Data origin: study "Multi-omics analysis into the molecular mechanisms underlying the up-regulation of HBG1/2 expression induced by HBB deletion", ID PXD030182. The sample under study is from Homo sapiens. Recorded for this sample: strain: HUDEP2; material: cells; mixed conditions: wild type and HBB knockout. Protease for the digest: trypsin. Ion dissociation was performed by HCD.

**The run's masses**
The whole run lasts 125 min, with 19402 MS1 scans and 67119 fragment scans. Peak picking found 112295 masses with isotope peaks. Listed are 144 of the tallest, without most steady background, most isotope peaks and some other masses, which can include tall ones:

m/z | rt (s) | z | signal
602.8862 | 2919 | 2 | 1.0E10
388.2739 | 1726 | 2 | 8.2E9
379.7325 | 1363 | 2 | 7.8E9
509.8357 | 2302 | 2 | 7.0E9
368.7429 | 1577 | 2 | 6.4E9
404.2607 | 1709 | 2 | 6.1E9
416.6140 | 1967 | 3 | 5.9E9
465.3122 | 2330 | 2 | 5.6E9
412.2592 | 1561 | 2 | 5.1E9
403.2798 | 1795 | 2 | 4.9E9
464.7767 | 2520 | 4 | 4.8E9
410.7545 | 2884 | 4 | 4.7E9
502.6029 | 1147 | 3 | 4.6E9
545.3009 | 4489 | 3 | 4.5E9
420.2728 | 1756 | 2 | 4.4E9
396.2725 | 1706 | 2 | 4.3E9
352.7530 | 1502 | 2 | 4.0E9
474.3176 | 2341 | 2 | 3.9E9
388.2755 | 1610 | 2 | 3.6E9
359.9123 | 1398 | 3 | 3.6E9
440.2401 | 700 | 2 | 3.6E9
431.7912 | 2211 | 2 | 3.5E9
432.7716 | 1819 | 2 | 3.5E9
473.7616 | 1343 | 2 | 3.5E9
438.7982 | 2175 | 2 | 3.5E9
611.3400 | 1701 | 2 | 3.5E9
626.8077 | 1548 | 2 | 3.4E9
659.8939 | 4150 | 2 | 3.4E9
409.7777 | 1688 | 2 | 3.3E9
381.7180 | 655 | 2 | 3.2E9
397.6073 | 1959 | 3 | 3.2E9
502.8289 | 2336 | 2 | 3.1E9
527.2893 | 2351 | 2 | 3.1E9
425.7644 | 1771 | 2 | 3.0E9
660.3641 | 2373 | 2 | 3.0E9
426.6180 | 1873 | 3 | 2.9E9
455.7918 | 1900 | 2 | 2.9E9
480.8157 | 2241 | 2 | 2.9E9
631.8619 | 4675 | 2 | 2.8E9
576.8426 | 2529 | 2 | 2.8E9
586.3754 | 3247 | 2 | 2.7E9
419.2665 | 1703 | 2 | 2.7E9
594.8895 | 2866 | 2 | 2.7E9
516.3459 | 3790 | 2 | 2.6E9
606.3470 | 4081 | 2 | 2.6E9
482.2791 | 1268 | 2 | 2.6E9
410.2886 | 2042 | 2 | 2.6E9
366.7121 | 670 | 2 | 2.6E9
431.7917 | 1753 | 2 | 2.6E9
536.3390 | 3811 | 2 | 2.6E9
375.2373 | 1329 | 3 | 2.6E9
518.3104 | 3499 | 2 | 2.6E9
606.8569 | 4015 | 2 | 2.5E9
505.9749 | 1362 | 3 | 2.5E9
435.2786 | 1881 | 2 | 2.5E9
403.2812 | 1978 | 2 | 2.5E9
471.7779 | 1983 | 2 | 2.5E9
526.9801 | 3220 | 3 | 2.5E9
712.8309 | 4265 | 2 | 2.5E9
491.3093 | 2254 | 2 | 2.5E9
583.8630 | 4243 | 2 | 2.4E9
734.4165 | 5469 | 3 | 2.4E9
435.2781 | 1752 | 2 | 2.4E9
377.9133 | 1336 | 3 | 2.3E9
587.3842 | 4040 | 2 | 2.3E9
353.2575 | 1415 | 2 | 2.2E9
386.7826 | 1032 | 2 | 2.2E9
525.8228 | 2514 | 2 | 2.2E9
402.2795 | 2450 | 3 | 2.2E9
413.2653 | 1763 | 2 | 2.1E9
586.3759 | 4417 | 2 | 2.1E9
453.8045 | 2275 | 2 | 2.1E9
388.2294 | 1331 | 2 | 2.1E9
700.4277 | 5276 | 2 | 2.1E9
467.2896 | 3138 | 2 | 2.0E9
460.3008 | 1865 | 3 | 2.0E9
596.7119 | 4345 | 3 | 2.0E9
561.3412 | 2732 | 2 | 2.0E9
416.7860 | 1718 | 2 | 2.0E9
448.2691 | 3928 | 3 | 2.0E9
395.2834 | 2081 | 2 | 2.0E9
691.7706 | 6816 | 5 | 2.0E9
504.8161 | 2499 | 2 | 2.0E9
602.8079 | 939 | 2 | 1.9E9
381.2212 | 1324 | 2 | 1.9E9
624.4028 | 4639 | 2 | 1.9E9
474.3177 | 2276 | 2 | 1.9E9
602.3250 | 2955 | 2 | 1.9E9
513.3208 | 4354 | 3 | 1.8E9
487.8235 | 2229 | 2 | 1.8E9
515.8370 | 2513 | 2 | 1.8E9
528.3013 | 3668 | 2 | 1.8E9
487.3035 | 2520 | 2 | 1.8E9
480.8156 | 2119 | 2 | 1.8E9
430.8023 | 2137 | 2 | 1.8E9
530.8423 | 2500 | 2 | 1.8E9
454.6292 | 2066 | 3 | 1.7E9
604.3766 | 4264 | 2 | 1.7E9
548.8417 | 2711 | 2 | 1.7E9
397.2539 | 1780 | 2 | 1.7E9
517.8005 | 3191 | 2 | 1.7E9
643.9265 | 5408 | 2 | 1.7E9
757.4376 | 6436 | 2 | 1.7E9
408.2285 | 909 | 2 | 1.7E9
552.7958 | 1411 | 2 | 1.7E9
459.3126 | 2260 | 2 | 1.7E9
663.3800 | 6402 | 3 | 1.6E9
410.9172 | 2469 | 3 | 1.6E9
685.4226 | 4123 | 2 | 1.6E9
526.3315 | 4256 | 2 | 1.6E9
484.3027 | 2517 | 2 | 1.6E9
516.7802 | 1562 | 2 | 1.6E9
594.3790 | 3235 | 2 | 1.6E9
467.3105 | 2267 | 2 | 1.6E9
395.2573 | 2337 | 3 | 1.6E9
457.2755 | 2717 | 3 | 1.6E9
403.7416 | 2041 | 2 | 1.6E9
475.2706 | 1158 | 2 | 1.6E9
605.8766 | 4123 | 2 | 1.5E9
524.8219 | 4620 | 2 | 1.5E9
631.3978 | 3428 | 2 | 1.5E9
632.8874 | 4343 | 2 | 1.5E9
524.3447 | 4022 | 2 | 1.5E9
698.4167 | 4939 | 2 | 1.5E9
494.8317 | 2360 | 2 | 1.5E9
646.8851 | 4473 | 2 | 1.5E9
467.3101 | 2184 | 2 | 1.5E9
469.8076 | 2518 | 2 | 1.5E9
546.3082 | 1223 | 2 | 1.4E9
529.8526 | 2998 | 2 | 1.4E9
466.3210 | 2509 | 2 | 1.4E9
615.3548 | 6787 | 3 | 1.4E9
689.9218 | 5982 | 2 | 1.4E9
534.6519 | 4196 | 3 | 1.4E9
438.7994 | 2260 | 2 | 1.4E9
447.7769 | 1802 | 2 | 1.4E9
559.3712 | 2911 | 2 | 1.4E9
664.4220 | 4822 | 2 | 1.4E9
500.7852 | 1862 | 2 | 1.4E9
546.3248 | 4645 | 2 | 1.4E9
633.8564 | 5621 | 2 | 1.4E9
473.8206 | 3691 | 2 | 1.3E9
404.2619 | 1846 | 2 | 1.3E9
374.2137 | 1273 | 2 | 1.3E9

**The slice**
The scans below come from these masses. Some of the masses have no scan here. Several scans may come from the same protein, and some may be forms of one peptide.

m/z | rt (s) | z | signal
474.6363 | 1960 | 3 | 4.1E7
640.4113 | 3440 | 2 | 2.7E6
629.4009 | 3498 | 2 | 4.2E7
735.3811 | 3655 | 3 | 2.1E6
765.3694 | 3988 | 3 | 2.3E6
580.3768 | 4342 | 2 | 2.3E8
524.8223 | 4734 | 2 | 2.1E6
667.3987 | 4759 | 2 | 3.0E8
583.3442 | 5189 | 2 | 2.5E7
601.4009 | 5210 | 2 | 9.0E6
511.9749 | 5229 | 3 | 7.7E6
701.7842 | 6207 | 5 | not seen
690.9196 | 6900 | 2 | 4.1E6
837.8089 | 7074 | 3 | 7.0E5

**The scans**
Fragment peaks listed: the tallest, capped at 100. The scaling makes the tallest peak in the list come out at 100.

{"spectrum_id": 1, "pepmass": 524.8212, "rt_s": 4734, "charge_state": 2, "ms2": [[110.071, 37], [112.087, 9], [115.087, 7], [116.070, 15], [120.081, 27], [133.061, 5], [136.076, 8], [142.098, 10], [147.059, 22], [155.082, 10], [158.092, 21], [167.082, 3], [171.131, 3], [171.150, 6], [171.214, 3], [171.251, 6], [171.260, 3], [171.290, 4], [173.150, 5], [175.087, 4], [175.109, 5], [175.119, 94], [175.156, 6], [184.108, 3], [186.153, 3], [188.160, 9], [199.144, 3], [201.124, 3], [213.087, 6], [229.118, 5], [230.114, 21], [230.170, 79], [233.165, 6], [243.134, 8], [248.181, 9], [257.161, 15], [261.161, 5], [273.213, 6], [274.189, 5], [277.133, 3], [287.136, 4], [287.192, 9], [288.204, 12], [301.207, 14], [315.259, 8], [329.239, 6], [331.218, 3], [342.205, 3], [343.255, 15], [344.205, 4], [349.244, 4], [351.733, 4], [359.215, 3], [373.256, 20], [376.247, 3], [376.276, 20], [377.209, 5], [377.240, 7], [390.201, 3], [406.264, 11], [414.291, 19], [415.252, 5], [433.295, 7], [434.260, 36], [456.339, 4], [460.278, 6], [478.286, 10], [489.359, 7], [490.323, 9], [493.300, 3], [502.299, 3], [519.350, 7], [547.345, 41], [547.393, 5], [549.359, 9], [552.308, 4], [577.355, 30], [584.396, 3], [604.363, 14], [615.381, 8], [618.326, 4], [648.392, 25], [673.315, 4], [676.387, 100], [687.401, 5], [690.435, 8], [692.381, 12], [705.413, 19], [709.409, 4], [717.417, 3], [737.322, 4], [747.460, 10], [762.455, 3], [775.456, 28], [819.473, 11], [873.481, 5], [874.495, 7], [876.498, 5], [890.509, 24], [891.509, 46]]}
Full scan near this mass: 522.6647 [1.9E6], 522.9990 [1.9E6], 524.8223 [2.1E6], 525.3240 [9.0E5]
Assignment: [TMT6plex]-GFLEVVR [0.99]
Protein: E3 ubiquitin-protein ligase MIB2 (MIB2, Q96AX9)
Peak assignments: 676.387: b4, 175.119: y1, 230.170: cleaved tag, 547.345: b3, 434.260: b2, 775.456: b5, 120.081: F immonium, 648.392: a4, 158.092: y1-NH3, 373.256: y3, 257.161: y2-NH3, 406.264: a2, 747.460: a5, 112.087: R-NH3 immonium, 287.192: b1, 615.381: y5, 519.350: a3, 274.189: y2, 342.205: int(LEV), 390.201: int(FLE), 762.455: y6, 502.299: y4

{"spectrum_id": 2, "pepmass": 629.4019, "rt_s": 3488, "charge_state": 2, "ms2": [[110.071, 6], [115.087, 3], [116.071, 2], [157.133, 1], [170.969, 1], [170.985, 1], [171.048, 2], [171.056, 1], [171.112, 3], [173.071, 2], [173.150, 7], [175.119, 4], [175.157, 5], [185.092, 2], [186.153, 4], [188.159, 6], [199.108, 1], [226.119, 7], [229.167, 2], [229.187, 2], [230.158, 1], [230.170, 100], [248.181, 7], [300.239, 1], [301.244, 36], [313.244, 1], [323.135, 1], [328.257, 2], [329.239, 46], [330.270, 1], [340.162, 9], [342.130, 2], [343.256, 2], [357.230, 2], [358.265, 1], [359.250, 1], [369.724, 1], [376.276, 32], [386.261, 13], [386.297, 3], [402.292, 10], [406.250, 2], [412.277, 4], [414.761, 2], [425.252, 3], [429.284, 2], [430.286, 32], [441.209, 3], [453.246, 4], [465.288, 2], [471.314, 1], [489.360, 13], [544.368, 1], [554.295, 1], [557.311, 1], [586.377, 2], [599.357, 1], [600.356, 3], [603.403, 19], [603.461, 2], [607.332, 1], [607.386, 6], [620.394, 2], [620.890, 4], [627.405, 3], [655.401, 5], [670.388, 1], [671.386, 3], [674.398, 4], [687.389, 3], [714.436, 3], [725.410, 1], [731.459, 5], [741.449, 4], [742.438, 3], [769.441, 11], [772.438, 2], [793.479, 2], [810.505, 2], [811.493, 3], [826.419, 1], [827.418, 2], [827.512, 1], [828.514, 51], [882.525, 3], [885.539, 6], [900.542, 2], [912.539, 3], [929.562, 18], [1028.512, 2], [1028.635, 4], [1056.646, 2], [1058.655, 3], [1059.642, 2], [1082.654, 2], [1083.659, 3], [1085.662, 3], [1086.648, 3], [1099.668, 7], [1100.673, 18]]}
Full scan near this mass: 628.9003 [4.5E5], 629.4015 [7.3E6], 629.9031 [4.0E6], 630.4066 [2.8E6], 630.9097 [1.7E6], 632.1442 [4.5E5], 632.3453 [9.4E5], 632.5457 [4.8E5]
Assignment: [TMT6plex]-VTPQNLK[TMT6plex] [0.99]
Protein: Ribosomal protein uL30-like (RPL7L1, Q6DKI1)
Peak assignments: 230.170: cleaved tag, 828.514: y5, 329.239: b1, 301.244: a1, 430.286: b2, 376.276: y1, 603.403: y3, 929.562: y6, 489.360: y2, 769.441: b5, 402.292: a2, 340.162: int(PQN), 226.119: int(PQ), 731.459: y4, 655.401: b4, 741.449: a5, 620.890: precursor-NH3(2+), 453.246: int(PQNL), 412.277: b2-H2O, 627.405: a4, 714.436: y4-NH3, 882.525: b6, 811.493: y5-NH3, 912.539: y6-NH3, 441.209: int(TPQN), 171.112: int(TP-CO), 586.377: y3-NH3, 414.761: y5(2+), 620.394: precursor-H2O(2+), 406.250: y5-NH3(2+), 465.288: y6(2+), 358.265: y1-H2O, 359.250: y1-NH3, 199.108: int(TP)

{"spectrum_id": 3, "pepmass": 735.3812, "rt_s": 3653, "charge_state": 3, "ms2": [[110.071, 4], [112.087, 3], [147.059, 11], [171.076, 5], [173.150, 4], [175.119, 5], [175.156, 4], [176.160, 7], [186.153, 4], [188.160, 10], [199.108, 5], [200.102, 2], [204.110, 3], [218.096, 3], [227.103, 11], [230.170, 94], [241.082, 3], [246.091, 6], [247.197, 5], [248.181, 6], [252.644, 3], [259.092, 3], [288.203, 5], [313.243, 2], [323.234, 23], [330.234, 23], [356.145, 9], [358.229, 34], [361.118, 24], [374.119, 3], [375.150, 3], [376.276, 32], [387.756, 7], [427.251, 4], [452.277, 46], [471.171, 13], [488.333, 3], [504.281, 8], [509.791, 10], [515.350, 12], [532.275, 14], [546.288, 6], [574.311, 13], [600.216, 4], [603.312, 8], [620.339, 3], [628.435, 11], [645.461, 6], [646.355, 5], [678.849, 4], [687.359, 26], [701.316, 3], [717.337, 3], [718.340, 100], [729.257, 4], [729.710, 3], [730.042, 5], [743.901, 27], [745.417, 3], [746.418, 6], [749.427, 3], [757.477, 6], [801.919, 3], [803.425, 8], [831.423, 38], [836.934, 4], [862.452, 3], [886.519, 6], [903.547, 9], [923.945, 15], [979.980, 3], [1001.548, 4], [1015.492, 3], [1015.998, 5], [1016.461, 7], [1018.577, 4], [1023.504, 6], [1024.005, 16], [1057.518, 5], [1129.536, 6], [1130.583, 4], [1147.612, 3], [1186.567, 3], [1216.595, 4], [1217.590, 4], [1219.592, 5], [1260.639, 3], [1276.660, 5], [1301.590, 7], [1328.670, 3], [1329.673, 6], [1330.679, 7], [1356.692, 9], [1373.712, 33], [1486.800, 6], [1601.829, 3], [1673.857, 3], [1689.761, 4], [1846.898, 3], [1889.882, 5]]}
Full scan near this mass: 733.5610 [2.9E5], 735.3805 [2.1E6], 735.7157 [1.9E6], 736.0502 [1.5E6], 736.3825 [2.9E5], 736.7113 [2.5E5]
Assignment: [+229.1629]-QC[+71.0371]ADLPEEDEELRK[+229.1629] [0.90]
Protein: Vacuolar protein sorting-associated protein 18 homolog (VPS18, Q9P253)
Peak assignments: 718.340: b4, 230.170: cleaved tag, 452.277: y5(2+), 831.423: b5, 358.229: b1, 1373.712: y9, 376.276: y1, 743.901: y10(2+), 687.359: y9(2+), 361.118: int(C[+71.0371]AD), 323.234: y3(2+), 330.234: a1, 532.275: b2, 471.171: int(PEED), 574.311: y7(2+), 515.350: y2-NH3, 227.103: int(PE), 628.435: y3-NH3, 509.791: y6(2+), 903.547: y5, 356.145: int(PEE), 1356.692: y9-NH3, 603.312: b3, 504.281: a2, 803.425: a5, 387.756: y4(2+), 1301.590: b9, 757.477: y4-NH3, 1486.800: y10, 645.461: y3, 886.519: y5-NH3, 246.091: int(C[+71.0371]A), 199.108: int(PE-CO), 730.042: precursor-NH3(3+) 13C, 1057.518: b7, 1276.660: y8, 1018.577: y6, 678.849: y9-NH3(2+), 836.934: y12(2+), 600.216: int(PEEDE), 1130.583: y7-NH3, 729.257: int(PEEDEE), 1001.548: y6-NH3, 259.092: int(EE), 374.119: int(EED), 1601.829: y11, 1147.612: y7, 729.710: precursor-NH3(3+), 701.316: b4-NH3, 1186.567: b8, 1846.898: y13, 218.096: int(C[+71.0371]A-CO), 112.087: R-NH3 immonium, 241.082: int(EE-H2O)

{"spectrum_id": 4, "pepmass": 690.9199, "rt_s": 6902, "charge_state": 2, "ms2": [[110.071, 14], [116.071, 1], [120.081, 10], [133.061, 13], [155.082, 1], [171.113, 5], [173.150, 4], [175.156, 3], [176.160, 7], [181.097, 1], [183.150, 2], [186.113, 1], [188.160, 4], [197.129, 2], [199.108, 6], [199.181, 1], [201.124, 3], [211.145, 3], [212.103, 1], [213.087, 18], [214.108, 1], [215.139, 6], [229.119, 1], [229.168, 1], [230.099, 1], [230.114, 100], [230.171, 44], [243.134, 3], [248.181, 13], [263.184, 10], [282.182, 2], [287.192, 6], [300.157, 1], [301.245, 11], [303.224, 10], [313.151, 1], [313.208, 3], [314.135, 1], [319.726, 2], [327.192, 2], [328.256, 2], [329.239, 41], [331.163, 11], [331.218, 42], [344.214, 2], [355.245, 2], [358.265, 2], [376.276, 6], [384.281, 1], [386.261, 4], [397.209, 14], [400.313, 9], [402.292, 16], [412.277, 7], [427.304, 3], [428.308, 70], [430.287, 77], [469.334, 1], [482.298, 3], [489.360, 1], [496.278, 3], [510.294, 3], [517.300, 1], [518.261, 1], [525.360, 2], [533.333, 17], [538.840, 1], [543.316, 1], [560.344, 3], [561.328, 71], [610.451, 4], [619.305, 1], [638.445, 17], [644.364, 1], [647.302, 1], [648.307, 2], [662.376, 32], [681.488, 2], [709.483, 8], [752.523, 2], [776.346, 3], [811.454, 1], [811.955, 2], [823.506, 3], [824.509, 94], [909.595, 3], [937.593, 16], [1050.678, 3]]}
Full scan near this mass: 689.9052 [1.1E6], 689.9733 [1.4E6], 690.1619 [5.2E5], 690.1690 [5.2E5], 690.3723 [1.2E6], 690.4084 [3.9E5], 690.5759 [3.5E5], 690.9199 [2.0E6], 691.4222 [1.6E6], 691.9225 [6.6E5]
Assignment: [TMT6plex]-VVPLADIITPN [0.99]
Protein: Pyridoxal kinase (PDXK, O00764)
Peak assignments: 230.114: y2, 824.509: b6, 428.308: b2, 230.171: cleaved tag, 329.239: b1, 213.087: y2-NH3, 638.445: b4, 937.593: b7, 397.209: int(PLAD), 133.061: y1, 331.163: y3, 301.245: a1, 400.313: a2, 709.483: b5, 199.108: int(TP), 215.139: int(IT), 171.113: int(TP-CO), 610.451: a4, 909.595: a7, 1050.678: b8, 510.294: int(PLADI), 211.145: int(PL), 201.124: int(DI-CO), 525.360: b3, 183.150: int(PL-CO), 282.182: int(PLA), 681.488: a5, 197.129: int(VP), 314.135: y3-NH3, 313.151: y3-H2O, 229.119: int(DI), 300.157: int(LAD), 181.097: int(TP-H2O), 212.103: y2-H2O

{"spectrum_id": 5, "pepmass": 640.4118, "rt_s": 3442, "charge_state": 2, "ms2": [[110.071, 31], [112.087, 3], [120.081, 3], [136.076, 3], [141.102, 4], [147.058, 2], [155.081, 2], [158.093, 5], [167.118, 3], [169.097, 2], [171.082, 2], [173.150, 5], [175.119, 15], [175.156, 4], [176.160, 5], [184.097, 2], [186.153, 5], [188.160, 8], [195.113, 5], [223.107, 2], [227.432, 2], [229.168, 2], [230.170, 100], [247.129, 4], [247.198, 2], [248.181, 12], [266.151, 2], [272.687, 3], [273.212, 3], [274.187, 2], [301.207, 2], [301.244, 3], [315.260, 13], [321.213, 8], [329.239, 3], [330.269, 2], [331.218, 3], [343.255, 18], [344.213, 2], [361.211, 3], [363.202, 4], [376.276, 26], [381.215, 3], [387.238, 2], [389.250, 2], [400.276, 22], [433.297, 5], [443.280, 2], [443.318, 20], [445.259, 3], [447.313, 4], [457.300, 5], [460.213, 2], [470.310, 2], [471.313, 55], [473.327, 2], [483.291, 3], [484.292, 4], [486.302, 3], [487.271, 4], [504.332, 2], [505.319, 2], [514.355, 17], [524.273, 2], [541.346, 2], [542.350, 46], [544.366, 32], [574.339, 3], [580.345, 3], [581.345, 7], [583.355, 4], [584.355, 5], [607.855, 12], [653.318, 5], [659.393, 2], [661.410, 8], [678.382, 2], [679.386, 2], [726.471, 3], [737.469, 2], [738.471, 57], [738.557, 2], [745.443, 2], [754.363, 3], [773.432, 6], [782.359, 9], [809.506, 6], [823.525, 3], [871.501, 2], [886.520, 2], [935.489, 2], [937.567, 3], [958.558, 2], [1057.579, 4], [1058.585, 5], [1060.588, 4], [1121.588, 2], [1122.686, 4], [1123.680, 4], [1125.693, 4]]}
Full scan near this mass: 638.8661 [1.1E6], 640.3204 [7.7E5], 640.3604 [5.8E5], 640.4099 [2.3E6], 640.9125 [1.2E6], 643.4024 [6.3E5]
Assignment: [TMT6plex]-LGAAPPPAK[TMT6plex] [0.99]
Protein: Vacuolar protein sorting-associated protein 18 homolog (VPS18, Q9P253)
Peak assignments: 230.170: cleaved tag, 738.471: y5, 471.313: b3, 542.350: b4, 544.366: y3, 376.276: y1, 400.276: b2, 443.318: a3, 343.255: b1, 514.355: a4, 315.260: a1, 321.213: y4(2+), 809.506: y6, 195.113: int(PP), 447.313: y2, 141.102: int(AP-CO), 363.202: int(APPP), 167.118: int(PP-CO), 937.567: y8, 169.097: int(AP), 266.151: int(APP)

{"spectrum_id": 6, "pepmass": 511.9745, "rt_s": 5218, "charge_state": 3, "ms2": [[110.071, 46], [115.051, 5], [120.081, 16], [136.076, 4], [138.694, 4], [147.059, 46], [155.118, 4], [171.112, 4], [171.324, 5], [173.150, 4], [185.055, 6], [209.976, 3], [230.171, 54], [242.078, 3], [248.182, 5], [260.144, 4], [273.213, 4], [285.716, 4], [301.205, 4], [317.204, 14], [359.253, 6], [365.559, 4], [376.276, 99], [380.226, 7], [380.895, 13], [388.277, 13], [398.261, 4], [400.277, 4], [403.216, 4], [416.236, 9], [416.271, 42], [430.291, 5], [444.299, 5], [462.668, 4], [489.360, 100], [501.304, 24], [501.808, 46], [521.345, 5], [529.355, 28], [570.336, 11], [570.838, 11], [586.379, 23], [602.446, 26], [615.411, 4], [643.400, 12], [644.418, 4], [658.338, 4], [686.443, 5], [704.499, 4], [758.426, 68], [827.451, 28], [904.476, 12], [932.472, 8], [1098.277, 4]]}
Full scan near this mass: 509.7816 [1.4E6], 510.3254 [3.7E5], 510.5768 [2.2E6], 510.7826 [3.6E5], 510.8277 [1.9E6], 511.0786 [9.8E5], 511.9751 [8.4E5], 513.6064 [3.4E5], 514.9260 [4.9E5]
Assignment: [+229.1629]-SVLGGDC[+71.0371]LLK[+229.1629] [0.90]
Protein: Tyrosine-protein kinase CSK (CSK, P41240)
Peak assignments: 489.360: y2, 376.276: y1, 758.426: b6, 230.171: cleaved tag, 416.271: b2, 529.355: b3, 602.446: y3, 586.379: b4, 317.204: b1, 388.277: a2, 643.400: b5, 904.476: a7, 932.472: b7, 359.253: y1-NH3, 115.051: int(GG), 398.261: b2-H2O, 171.112: int(LG)

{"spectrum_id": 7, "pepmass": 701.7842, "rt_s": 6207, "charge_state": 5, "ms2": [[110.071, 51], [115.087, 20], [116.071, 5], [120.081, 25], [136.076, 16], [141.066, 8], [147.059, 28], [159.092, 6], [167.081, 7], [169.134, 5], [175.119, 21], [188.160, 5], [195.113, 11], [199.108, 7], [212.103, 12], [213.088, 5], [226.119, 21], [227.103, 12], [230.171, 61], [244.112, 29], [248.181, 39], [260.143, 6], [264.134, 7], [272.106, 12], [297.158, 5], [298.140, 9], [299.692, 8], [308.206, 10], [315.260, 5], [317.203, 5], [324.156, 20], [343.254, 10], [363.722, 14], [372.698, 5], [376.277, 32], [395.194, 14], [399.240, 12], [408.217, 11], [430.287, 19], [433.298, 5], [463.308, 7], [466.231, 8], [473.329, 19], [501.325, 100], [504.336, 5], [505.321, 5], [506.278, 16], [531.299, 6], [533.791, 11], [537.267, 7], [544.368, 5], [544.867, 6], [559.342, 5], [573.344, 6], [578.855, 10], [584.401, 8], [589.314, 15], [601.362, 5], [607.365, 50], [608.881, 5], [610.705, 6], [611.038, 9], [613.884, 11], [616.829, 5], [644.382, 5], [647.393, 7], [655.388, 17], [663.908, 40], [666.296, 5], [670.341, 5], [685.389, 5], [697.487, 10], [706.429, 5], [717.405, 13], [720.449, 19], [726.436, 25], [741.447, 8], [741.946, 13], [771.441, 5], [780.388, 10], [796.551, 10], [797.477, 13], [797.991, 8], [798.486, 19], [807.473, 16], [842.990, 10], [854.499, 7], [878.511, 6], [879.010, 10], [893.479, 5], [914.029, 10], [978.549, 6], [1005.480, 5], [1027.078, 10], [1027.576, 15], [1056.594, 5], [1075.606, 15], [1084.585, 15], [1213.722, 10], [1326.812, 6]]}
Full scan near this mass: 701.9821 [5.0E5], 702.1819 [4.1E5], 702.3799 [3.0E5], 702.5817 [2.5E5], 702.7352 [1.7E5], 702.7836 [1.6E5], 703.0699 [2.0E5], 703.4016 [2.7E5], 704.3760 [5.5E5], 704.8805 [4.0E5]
Assignment: [+229.1629]-SLAPQAGTEPC[+71.0371]PPEAAAC[+71.0371]LLGGSK[+229.1629]PVNLGR [0.90]
Protein: Cation-independent mannose-6-phosphate receptor (IGF2R, P11717)
Peak assignments: 501.325: b3, 230.171: cleaved tag, 607.365: y10(2+), 663.908: y11(2+), 726.436: b5, 175.119: y1, 324.156: int(PPE), 473.329: a3, 720.449: y12(2+), 430.287: b2, 655.388: y6, 807.473: y13(2+), 1075.606: y19(2+), 1084.585: b9, 1027.576: y18(2+) 13C, 395.194: int(PPEA), 797.477: b6, 717.405: y19(3+), 1213.722: y10, 1027.078: y18(2+), 842.990: y14(2+), 914.029: y16(2+), 578.855: y9(2+), 879.010: y15(2+) 13C, 298.140: int(PEA), 466.231: int(PPEAA), 537.267: int(PPEAAA), 854.499: b7, 1326.812: y11, 978.549: y17(2+), 878.511: y15(2+), 1056.594: a9, 559.342: int(GGSK[+229.1629]), 297.158: int(APQ), 317.203: b1, 666.296: int(PC[+71.0371]PPEA)

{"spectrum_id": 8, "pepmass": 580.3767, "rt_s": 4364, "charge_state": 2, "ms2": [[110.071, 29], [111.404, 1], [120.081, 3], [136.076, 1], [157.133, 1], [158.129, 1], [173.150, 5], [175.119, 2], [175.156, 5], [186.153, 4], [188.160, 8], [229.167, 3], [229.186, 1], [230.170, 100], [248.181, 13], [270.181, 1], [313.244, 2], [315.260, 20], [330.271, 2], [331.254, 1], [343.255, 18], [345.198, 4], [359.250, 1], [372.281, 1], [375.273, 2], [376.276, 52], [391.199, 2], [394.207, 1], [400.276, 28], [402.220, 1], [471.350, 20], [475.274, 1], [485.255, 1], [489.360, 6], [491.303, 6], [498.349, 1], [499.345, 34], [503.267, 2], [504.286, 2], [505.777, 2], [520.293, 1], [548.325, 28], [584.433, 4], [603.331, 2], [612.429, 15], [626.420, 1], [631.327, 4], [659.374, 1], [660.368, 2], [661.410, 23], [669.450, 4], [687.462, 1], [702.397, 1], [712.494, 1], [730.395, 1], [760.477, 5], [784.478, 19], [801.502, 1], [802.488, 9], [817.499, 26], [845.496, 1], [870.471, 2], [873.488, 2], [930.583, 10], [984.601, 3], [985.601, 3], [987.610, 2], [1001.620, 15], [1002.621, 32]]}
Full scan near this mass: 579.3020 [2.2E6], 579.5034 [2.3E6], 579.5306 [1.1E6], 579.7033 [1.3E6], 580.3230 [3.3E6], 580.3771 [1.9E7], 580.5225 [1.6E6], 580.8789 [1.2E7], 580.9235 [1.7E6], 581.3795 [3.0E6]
Assignment: [TMT6plex]-LGVIGDK[TMT6plex] [0.99]
Protein: Cation-independent mannose-6-phosphate receptor (IGF2R, P11717)
Peak assignments: 230.170: cleaved tag, 376.276: y1, 499.345: b3, 400.276: b2, 548.325: y3, 817.499: y6, 661.410: y4, 471.350: a3, 315.260: a1, 784.478: b6, 343.255: b1, 612.429: b4, 491.303: y2, 760.477: y5, 584.433: a4, 669.450: b5, 372.281: a2, 359.250: y1-NH3, 270.181: int(GVI)

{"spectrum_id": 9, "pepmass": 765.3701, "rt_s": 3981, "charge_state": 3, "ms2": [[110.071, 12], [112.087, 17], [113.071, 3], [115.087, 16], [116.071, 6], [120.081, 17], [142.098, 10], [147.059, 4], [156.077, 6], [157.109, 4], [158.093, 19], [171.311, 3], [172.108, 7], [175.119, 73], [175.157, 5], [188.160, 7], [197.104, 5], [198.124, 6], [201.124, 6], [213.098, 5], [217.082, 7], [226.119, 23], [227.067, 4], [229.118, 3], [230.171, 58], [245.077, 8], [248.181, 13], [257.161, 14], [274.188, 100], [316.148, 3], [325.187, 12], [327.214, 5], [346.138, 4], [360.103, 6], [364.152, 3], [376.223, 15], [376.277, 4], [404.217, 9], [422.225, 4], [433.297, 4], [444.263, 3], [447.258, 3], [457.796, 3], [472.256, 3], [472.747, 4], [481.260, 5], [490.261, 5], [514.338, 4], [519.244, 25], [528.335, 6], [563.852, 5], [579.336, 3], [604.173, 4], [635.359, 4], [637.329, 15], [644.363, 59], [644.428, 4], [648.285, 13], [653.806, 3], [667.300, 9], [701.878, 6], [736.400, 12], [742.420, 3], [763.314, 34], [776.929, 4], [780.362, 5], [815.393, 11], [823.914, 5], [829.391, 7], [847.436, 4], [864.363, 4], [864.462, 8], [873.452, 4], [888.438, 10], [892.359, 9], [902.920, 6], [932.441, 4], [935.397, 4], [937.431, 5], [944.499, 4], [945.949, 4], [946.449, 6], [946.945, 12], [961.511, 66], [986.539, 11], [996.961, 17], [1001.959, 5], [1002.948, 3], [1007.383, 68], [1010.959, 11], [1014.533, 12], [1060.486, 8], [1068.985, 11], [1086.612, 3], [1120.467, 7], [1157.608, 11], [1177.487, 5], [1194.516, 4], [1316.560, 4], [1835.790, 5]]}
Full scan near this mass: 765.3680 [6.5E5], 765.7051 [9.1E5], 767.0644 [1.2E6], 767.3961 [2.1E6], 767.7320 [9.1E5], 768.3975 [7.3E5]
Assignment: [+229.1629]-C[+71.0371]DEDEDIGRPQVFSEVR [0.90]
Protein: Cation-independent mannose-6-phosphate receptor (IGF2R, P11717)
Peak assignments: 274.188: y2, 175.119: y1, 1007.383: b6, 961.511: y8, 644.363: y11(2+), 230.171: cleaved tag, 763.314: b4, 519.244: b2, 226.119: int(PQ), 158.093: y1-NH3, 112.087: R-NH3 immonium, 120.081: F immonium, 376.223: a1, 637.329: y5, 257.161: y2-NH3, 648.285: b3, 325.187: int(PQV), 946.945: b14(2+) 13C, 736.400: y6, 1157.608: y10-NH3, 1010.959: b15(2+), 815.393: y14-NH3(2+), 888.438: y15(2+), 667.300: b9(2+), 404.217: b1, 892.359: b5, 864.462: y7, 245.077: int(DE), 1060.486: b16(2+), 829.391: b12(2+), 217.082: int(SE), 1120.467: b7, 201.124: int(DI-CO), 946.449: b14(2+), 902.920: b13(2+), 701.878: y12(2+), 198.124: int(PQ-CO), 360.103: int(DED), 1001.959: b15-H2O(2+), 1177.487: b8, 327.214: int(IGR), 937.431: b14-H2O(2+), 490.261: y4, 481.260: y8(2+), 823.914: y14(2+), 157.109: y1-H2O, 635.359: y11-H2O(2+), 847.436: y7-NH3, 346.138: int(FSE-H2O), 945.949: y16(2+), 1316.560: b9-NH3, 227.067: int(DE-H2O), 472.747: y8-NH3(2+), 864.363: a5, 472.256: y4-H2O, 229.118: int(DI), 364.152: int(FSE)

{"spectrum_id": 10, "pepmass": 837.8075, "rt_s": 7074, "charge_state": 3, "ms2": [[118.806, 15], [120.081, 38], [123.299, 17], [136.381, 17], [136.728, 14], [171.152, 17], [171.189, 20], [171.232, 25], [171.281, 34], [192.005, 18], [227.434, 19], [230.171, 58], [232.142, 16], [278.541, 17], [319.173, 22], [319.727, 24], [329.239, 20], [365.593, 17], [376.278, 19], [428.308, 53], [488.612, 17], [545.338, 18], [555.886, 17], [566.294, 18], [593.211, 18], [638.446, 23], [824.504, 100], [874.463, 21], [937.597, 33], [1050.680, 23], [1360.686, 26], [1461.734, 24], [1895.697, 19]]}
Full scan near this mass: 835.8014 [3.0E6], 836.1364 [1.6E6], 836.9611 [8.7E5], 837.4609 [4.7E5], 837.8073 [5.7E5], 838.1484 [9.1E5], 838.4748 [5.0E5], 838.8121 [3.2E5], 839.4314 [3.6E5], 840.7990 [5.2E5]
Relative to scan 4, this peptide measures about 1130.58 Da heavier. Recurring here: that scan's b1, b2, b4, b6, b7 and b8. Shifted by that mass: that scan's y2 to 1360.686 (y12 here), y3 to 1461.734 (y13 here).
Assignment: [TMT6plex]-VVPLADIITPNQFEAELLSGR [0.99]
Protein: Pyridoxal kinase (PDXK, O00764)
Peak assignments: 824.504: b6, 230.171: cleaved tag, 428.308: b2, 120.081: F immonium, 937.597: b7, 1360.686: y12, 1461.734: y13, 638.446: b4, 1050.680: b8, 319.173: y3, 874.463: y8, 329.239: b1, 566.294: y10-H2O(2+), 545.338: y5, 232.142: y2

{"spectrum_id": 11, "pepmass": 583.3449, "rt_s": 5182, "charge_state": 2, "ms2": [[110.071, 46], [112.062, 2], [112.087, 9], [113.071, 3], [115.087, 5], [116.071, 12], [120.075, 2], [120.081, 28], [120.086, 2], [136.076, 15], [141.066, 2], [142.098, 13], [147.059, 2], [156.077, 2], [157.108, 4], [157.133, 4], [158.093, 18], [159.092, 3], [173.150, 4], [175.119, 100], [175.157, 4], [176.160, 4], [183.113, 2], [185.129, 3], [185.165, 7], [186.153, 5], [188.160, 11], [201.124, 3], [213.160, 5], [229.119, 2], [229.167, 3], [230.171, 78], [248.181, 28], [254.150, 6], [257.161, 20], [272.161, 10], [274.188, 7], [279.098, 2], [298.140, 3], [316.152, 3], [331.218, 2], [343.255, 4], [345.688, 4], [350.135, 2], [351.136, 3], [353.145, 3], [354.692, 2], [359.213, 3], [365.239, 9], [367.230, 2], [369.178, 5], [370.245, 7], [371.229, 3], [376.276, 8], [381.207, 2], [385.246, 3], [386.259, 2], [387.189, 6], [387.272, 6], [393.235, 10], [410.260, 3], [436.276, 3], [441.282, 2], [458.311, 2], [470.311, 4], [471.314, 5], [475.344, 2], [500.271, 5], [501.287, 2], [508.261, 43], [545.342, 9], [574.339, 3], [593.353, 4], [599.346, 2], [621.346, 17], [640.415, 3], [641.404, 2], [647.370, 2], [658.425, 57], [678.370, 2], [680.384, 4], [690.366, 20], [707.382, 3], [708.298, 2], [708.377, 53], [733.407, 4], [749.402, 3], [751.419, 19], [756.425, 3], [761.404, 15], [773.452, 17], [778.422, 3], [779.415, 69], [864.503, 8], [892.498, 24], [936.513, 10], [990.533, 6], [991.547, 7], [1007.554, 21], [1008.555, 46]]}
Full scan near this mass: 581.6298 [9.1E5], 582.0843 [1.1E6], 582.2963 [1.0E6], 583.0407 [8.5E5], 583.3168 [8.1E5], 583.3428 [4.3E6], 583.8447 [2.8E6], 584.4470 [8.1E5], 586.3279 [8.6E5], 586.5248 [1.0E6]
Assignment: [TMT6plex]-YDLSALVR [0.99]
Protein: Cation-independent mannose-6-phosphate receptor (IGF2R, P11717)
Peak assignments: 175.119: y1, 230.171: cleaved tag, 779.415: b5, 658.425: y6, 708.377: b4, 508.261: b2, 892.498: b6, 690.366: b4-H2O, 257.161: y2-NH3, 751.419: a5, 158.093: y1-NH3, 773.452: y7, 621.346: b3, 761.404: b5-H2O, 136.076: Y immonium, 393.235: b1, 272.161: int(LSA), 112.087: R-NH3 immonium, 365.239: a1, 545.342: y5, 864.503: a6, 185.165: int(LV-CO), 370.245: y3-NH3, 274.188: y2, 254.150: int(LSA-H2O), 387.189: int(DLSA), 387.272: y3, 213.160: int(LV), 680.384: a4, 157.133: int(AL-CO), 157.108: y1-H2O, 593.353: a3, 201.124: int(LS), 185.129: int(AL), 756.425: y7-NH3, 316.152: int(DLS), 371.229: int(SALV), 574.339: precursor-H2O(2+), 385.246: int(LSAL), 640.415: y6-H2O, 298.140: int(DLS-H2O), 458.311: y4, 441.282: y4-NH3, 229.119: int(DL), 183.113: int(LS-H2O), 641.404: y6-NH3

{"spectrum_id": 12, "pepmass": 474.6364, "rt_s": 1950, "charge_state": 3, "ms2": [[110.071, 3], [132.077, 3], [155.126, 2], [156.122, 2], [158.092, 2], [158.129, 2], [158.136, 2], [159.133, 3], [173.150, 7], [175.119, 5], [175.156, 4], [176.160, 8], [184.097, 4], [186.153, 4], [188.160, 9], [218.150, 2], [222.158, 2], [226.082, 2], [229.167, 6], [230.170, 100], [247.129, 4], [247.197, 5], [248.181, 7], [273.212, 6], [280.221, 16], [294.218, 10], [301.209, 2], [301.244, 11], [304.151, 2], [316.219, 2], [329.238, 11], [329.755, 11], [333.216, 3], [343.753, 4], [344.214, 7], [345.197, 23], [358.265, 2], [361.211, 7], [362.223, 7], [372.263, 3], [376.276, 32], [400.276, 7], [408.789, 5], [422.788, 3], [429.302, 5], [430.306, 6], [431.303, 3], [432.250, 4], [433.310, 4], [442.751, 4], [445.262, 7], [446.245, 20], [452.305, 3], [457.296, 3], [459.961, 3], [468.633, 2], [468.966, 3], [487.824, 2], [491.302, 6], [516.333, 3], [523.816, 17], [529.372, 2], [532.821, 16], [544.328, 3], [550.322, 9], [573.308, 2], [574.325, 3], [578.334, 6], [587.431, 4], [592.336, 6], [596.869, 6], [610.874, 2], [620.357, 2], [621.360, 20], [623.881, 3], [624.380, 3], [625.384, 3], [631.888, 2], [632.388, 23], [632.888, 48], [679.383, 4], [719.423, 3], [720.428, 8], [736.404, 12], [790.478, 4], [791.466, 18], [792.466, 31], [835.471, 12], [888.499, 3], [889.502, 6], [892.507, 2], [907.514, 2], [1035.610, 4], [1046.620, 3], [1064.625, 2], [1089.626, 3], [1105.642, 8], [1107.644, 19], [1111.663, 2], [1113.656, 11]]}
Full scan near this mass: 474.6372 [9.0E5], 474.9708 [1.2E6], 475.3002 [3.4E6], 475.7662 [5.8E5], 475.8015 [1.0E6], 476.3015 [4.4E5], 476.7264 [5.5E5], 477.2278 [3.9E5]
Assignment: [TMT6plex]-K[TMT6plex]VGTSDK[TMT6plex] [0.99]
Protein: Cation-independent mannose-6-phosphate receptor (IGF2R, P11717)
Peak assignments: 230.170: cleaved tag, 376.276: y1, 523.816: b6(2+), 835.471: y6, 736.404: y5, 294.218: b1(2+), 578.334: y3, 491.302: y2, 679.383: y4, 587.431: b1, 343.753: b2(2+), 457.296: b5-H2O(2+), 372.263: b3(2+), 422.788: b4(2+), 1046.620: b6, 468.966: precursor-NH3(3+), 358.265: y1-H2O, 468.633: precursor-H2O(3+)

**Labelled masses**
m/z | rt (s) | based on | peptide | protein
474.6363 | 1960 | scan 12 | [TMT6plex]-K[TMT6plex]VGTSDK[TMT6plex] | IGF2R
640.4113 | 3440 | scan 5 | [TMT6plex]-LGAAPPPAK[TMT6plex] | VPS18
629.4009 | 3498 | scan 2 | [TMT6plex]-VTPQNLK[TMT6plex] | RPL7L1
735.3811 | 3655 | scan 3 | [+229.1629]-QC[+71.0371]ADLPEEDEELRK[+229.1629] | VPS18
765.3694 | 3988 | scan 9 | [+229.1629]-C[+71.0371]DEDEDIGRPQVFSEVR | IGF2R
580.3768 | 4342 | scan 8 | [TMT6plex]-LGVIGDK[TMT6plex] | IGF2R
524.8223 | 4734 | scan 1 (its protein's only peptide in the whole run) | [TMT6plex]-GFLEVVR | MIB2 (rests on one peptide)
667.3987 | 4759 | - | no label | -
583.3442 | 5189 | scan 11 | [TMT6plex]-YDLSALVR | IGF2R
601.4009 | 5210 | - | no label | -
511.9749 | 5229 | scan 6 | [+229.1629]-SVLGGDC[+71.0371]LLK[+229.1629] | CSK
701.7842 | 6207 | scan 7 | [+229.1629]-SLAPQAGTEPC[+71.0371]PPEAAAC[+71.0371]LLGGSK[+229.1629]PVNLGR | IGF2R
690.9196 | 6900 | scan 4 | [TMT6plex]-VVPLADIITPN | PDXK
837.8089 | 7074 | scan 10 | [TMT6plex]-VVPLADIITPNQFEAELLSGR | PDXK

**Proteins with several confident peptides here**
- Scans 3 and 5: 2 peptides of Vacuolar protein sorting-associated protein 18 homolog (VPS18, Q9P253). These scans cover residues 740-753 and 902-910 of its 973 residues.
- Scans 4 and 10: 2 peptides of Pyridoxal kinase (PDXK, O00764). These scans cover residues 140-160 of its 312 residues.
- Scans 7, 8, 9, 11 and 12: 5 peptides of Cation-independent mannose-6-phosphate receptor (IGF2R, P11717). These scans cover residues 484-491, 1410-1439, 1957-1973, 2065-2071 and 2206-2212 of its 2491 residues.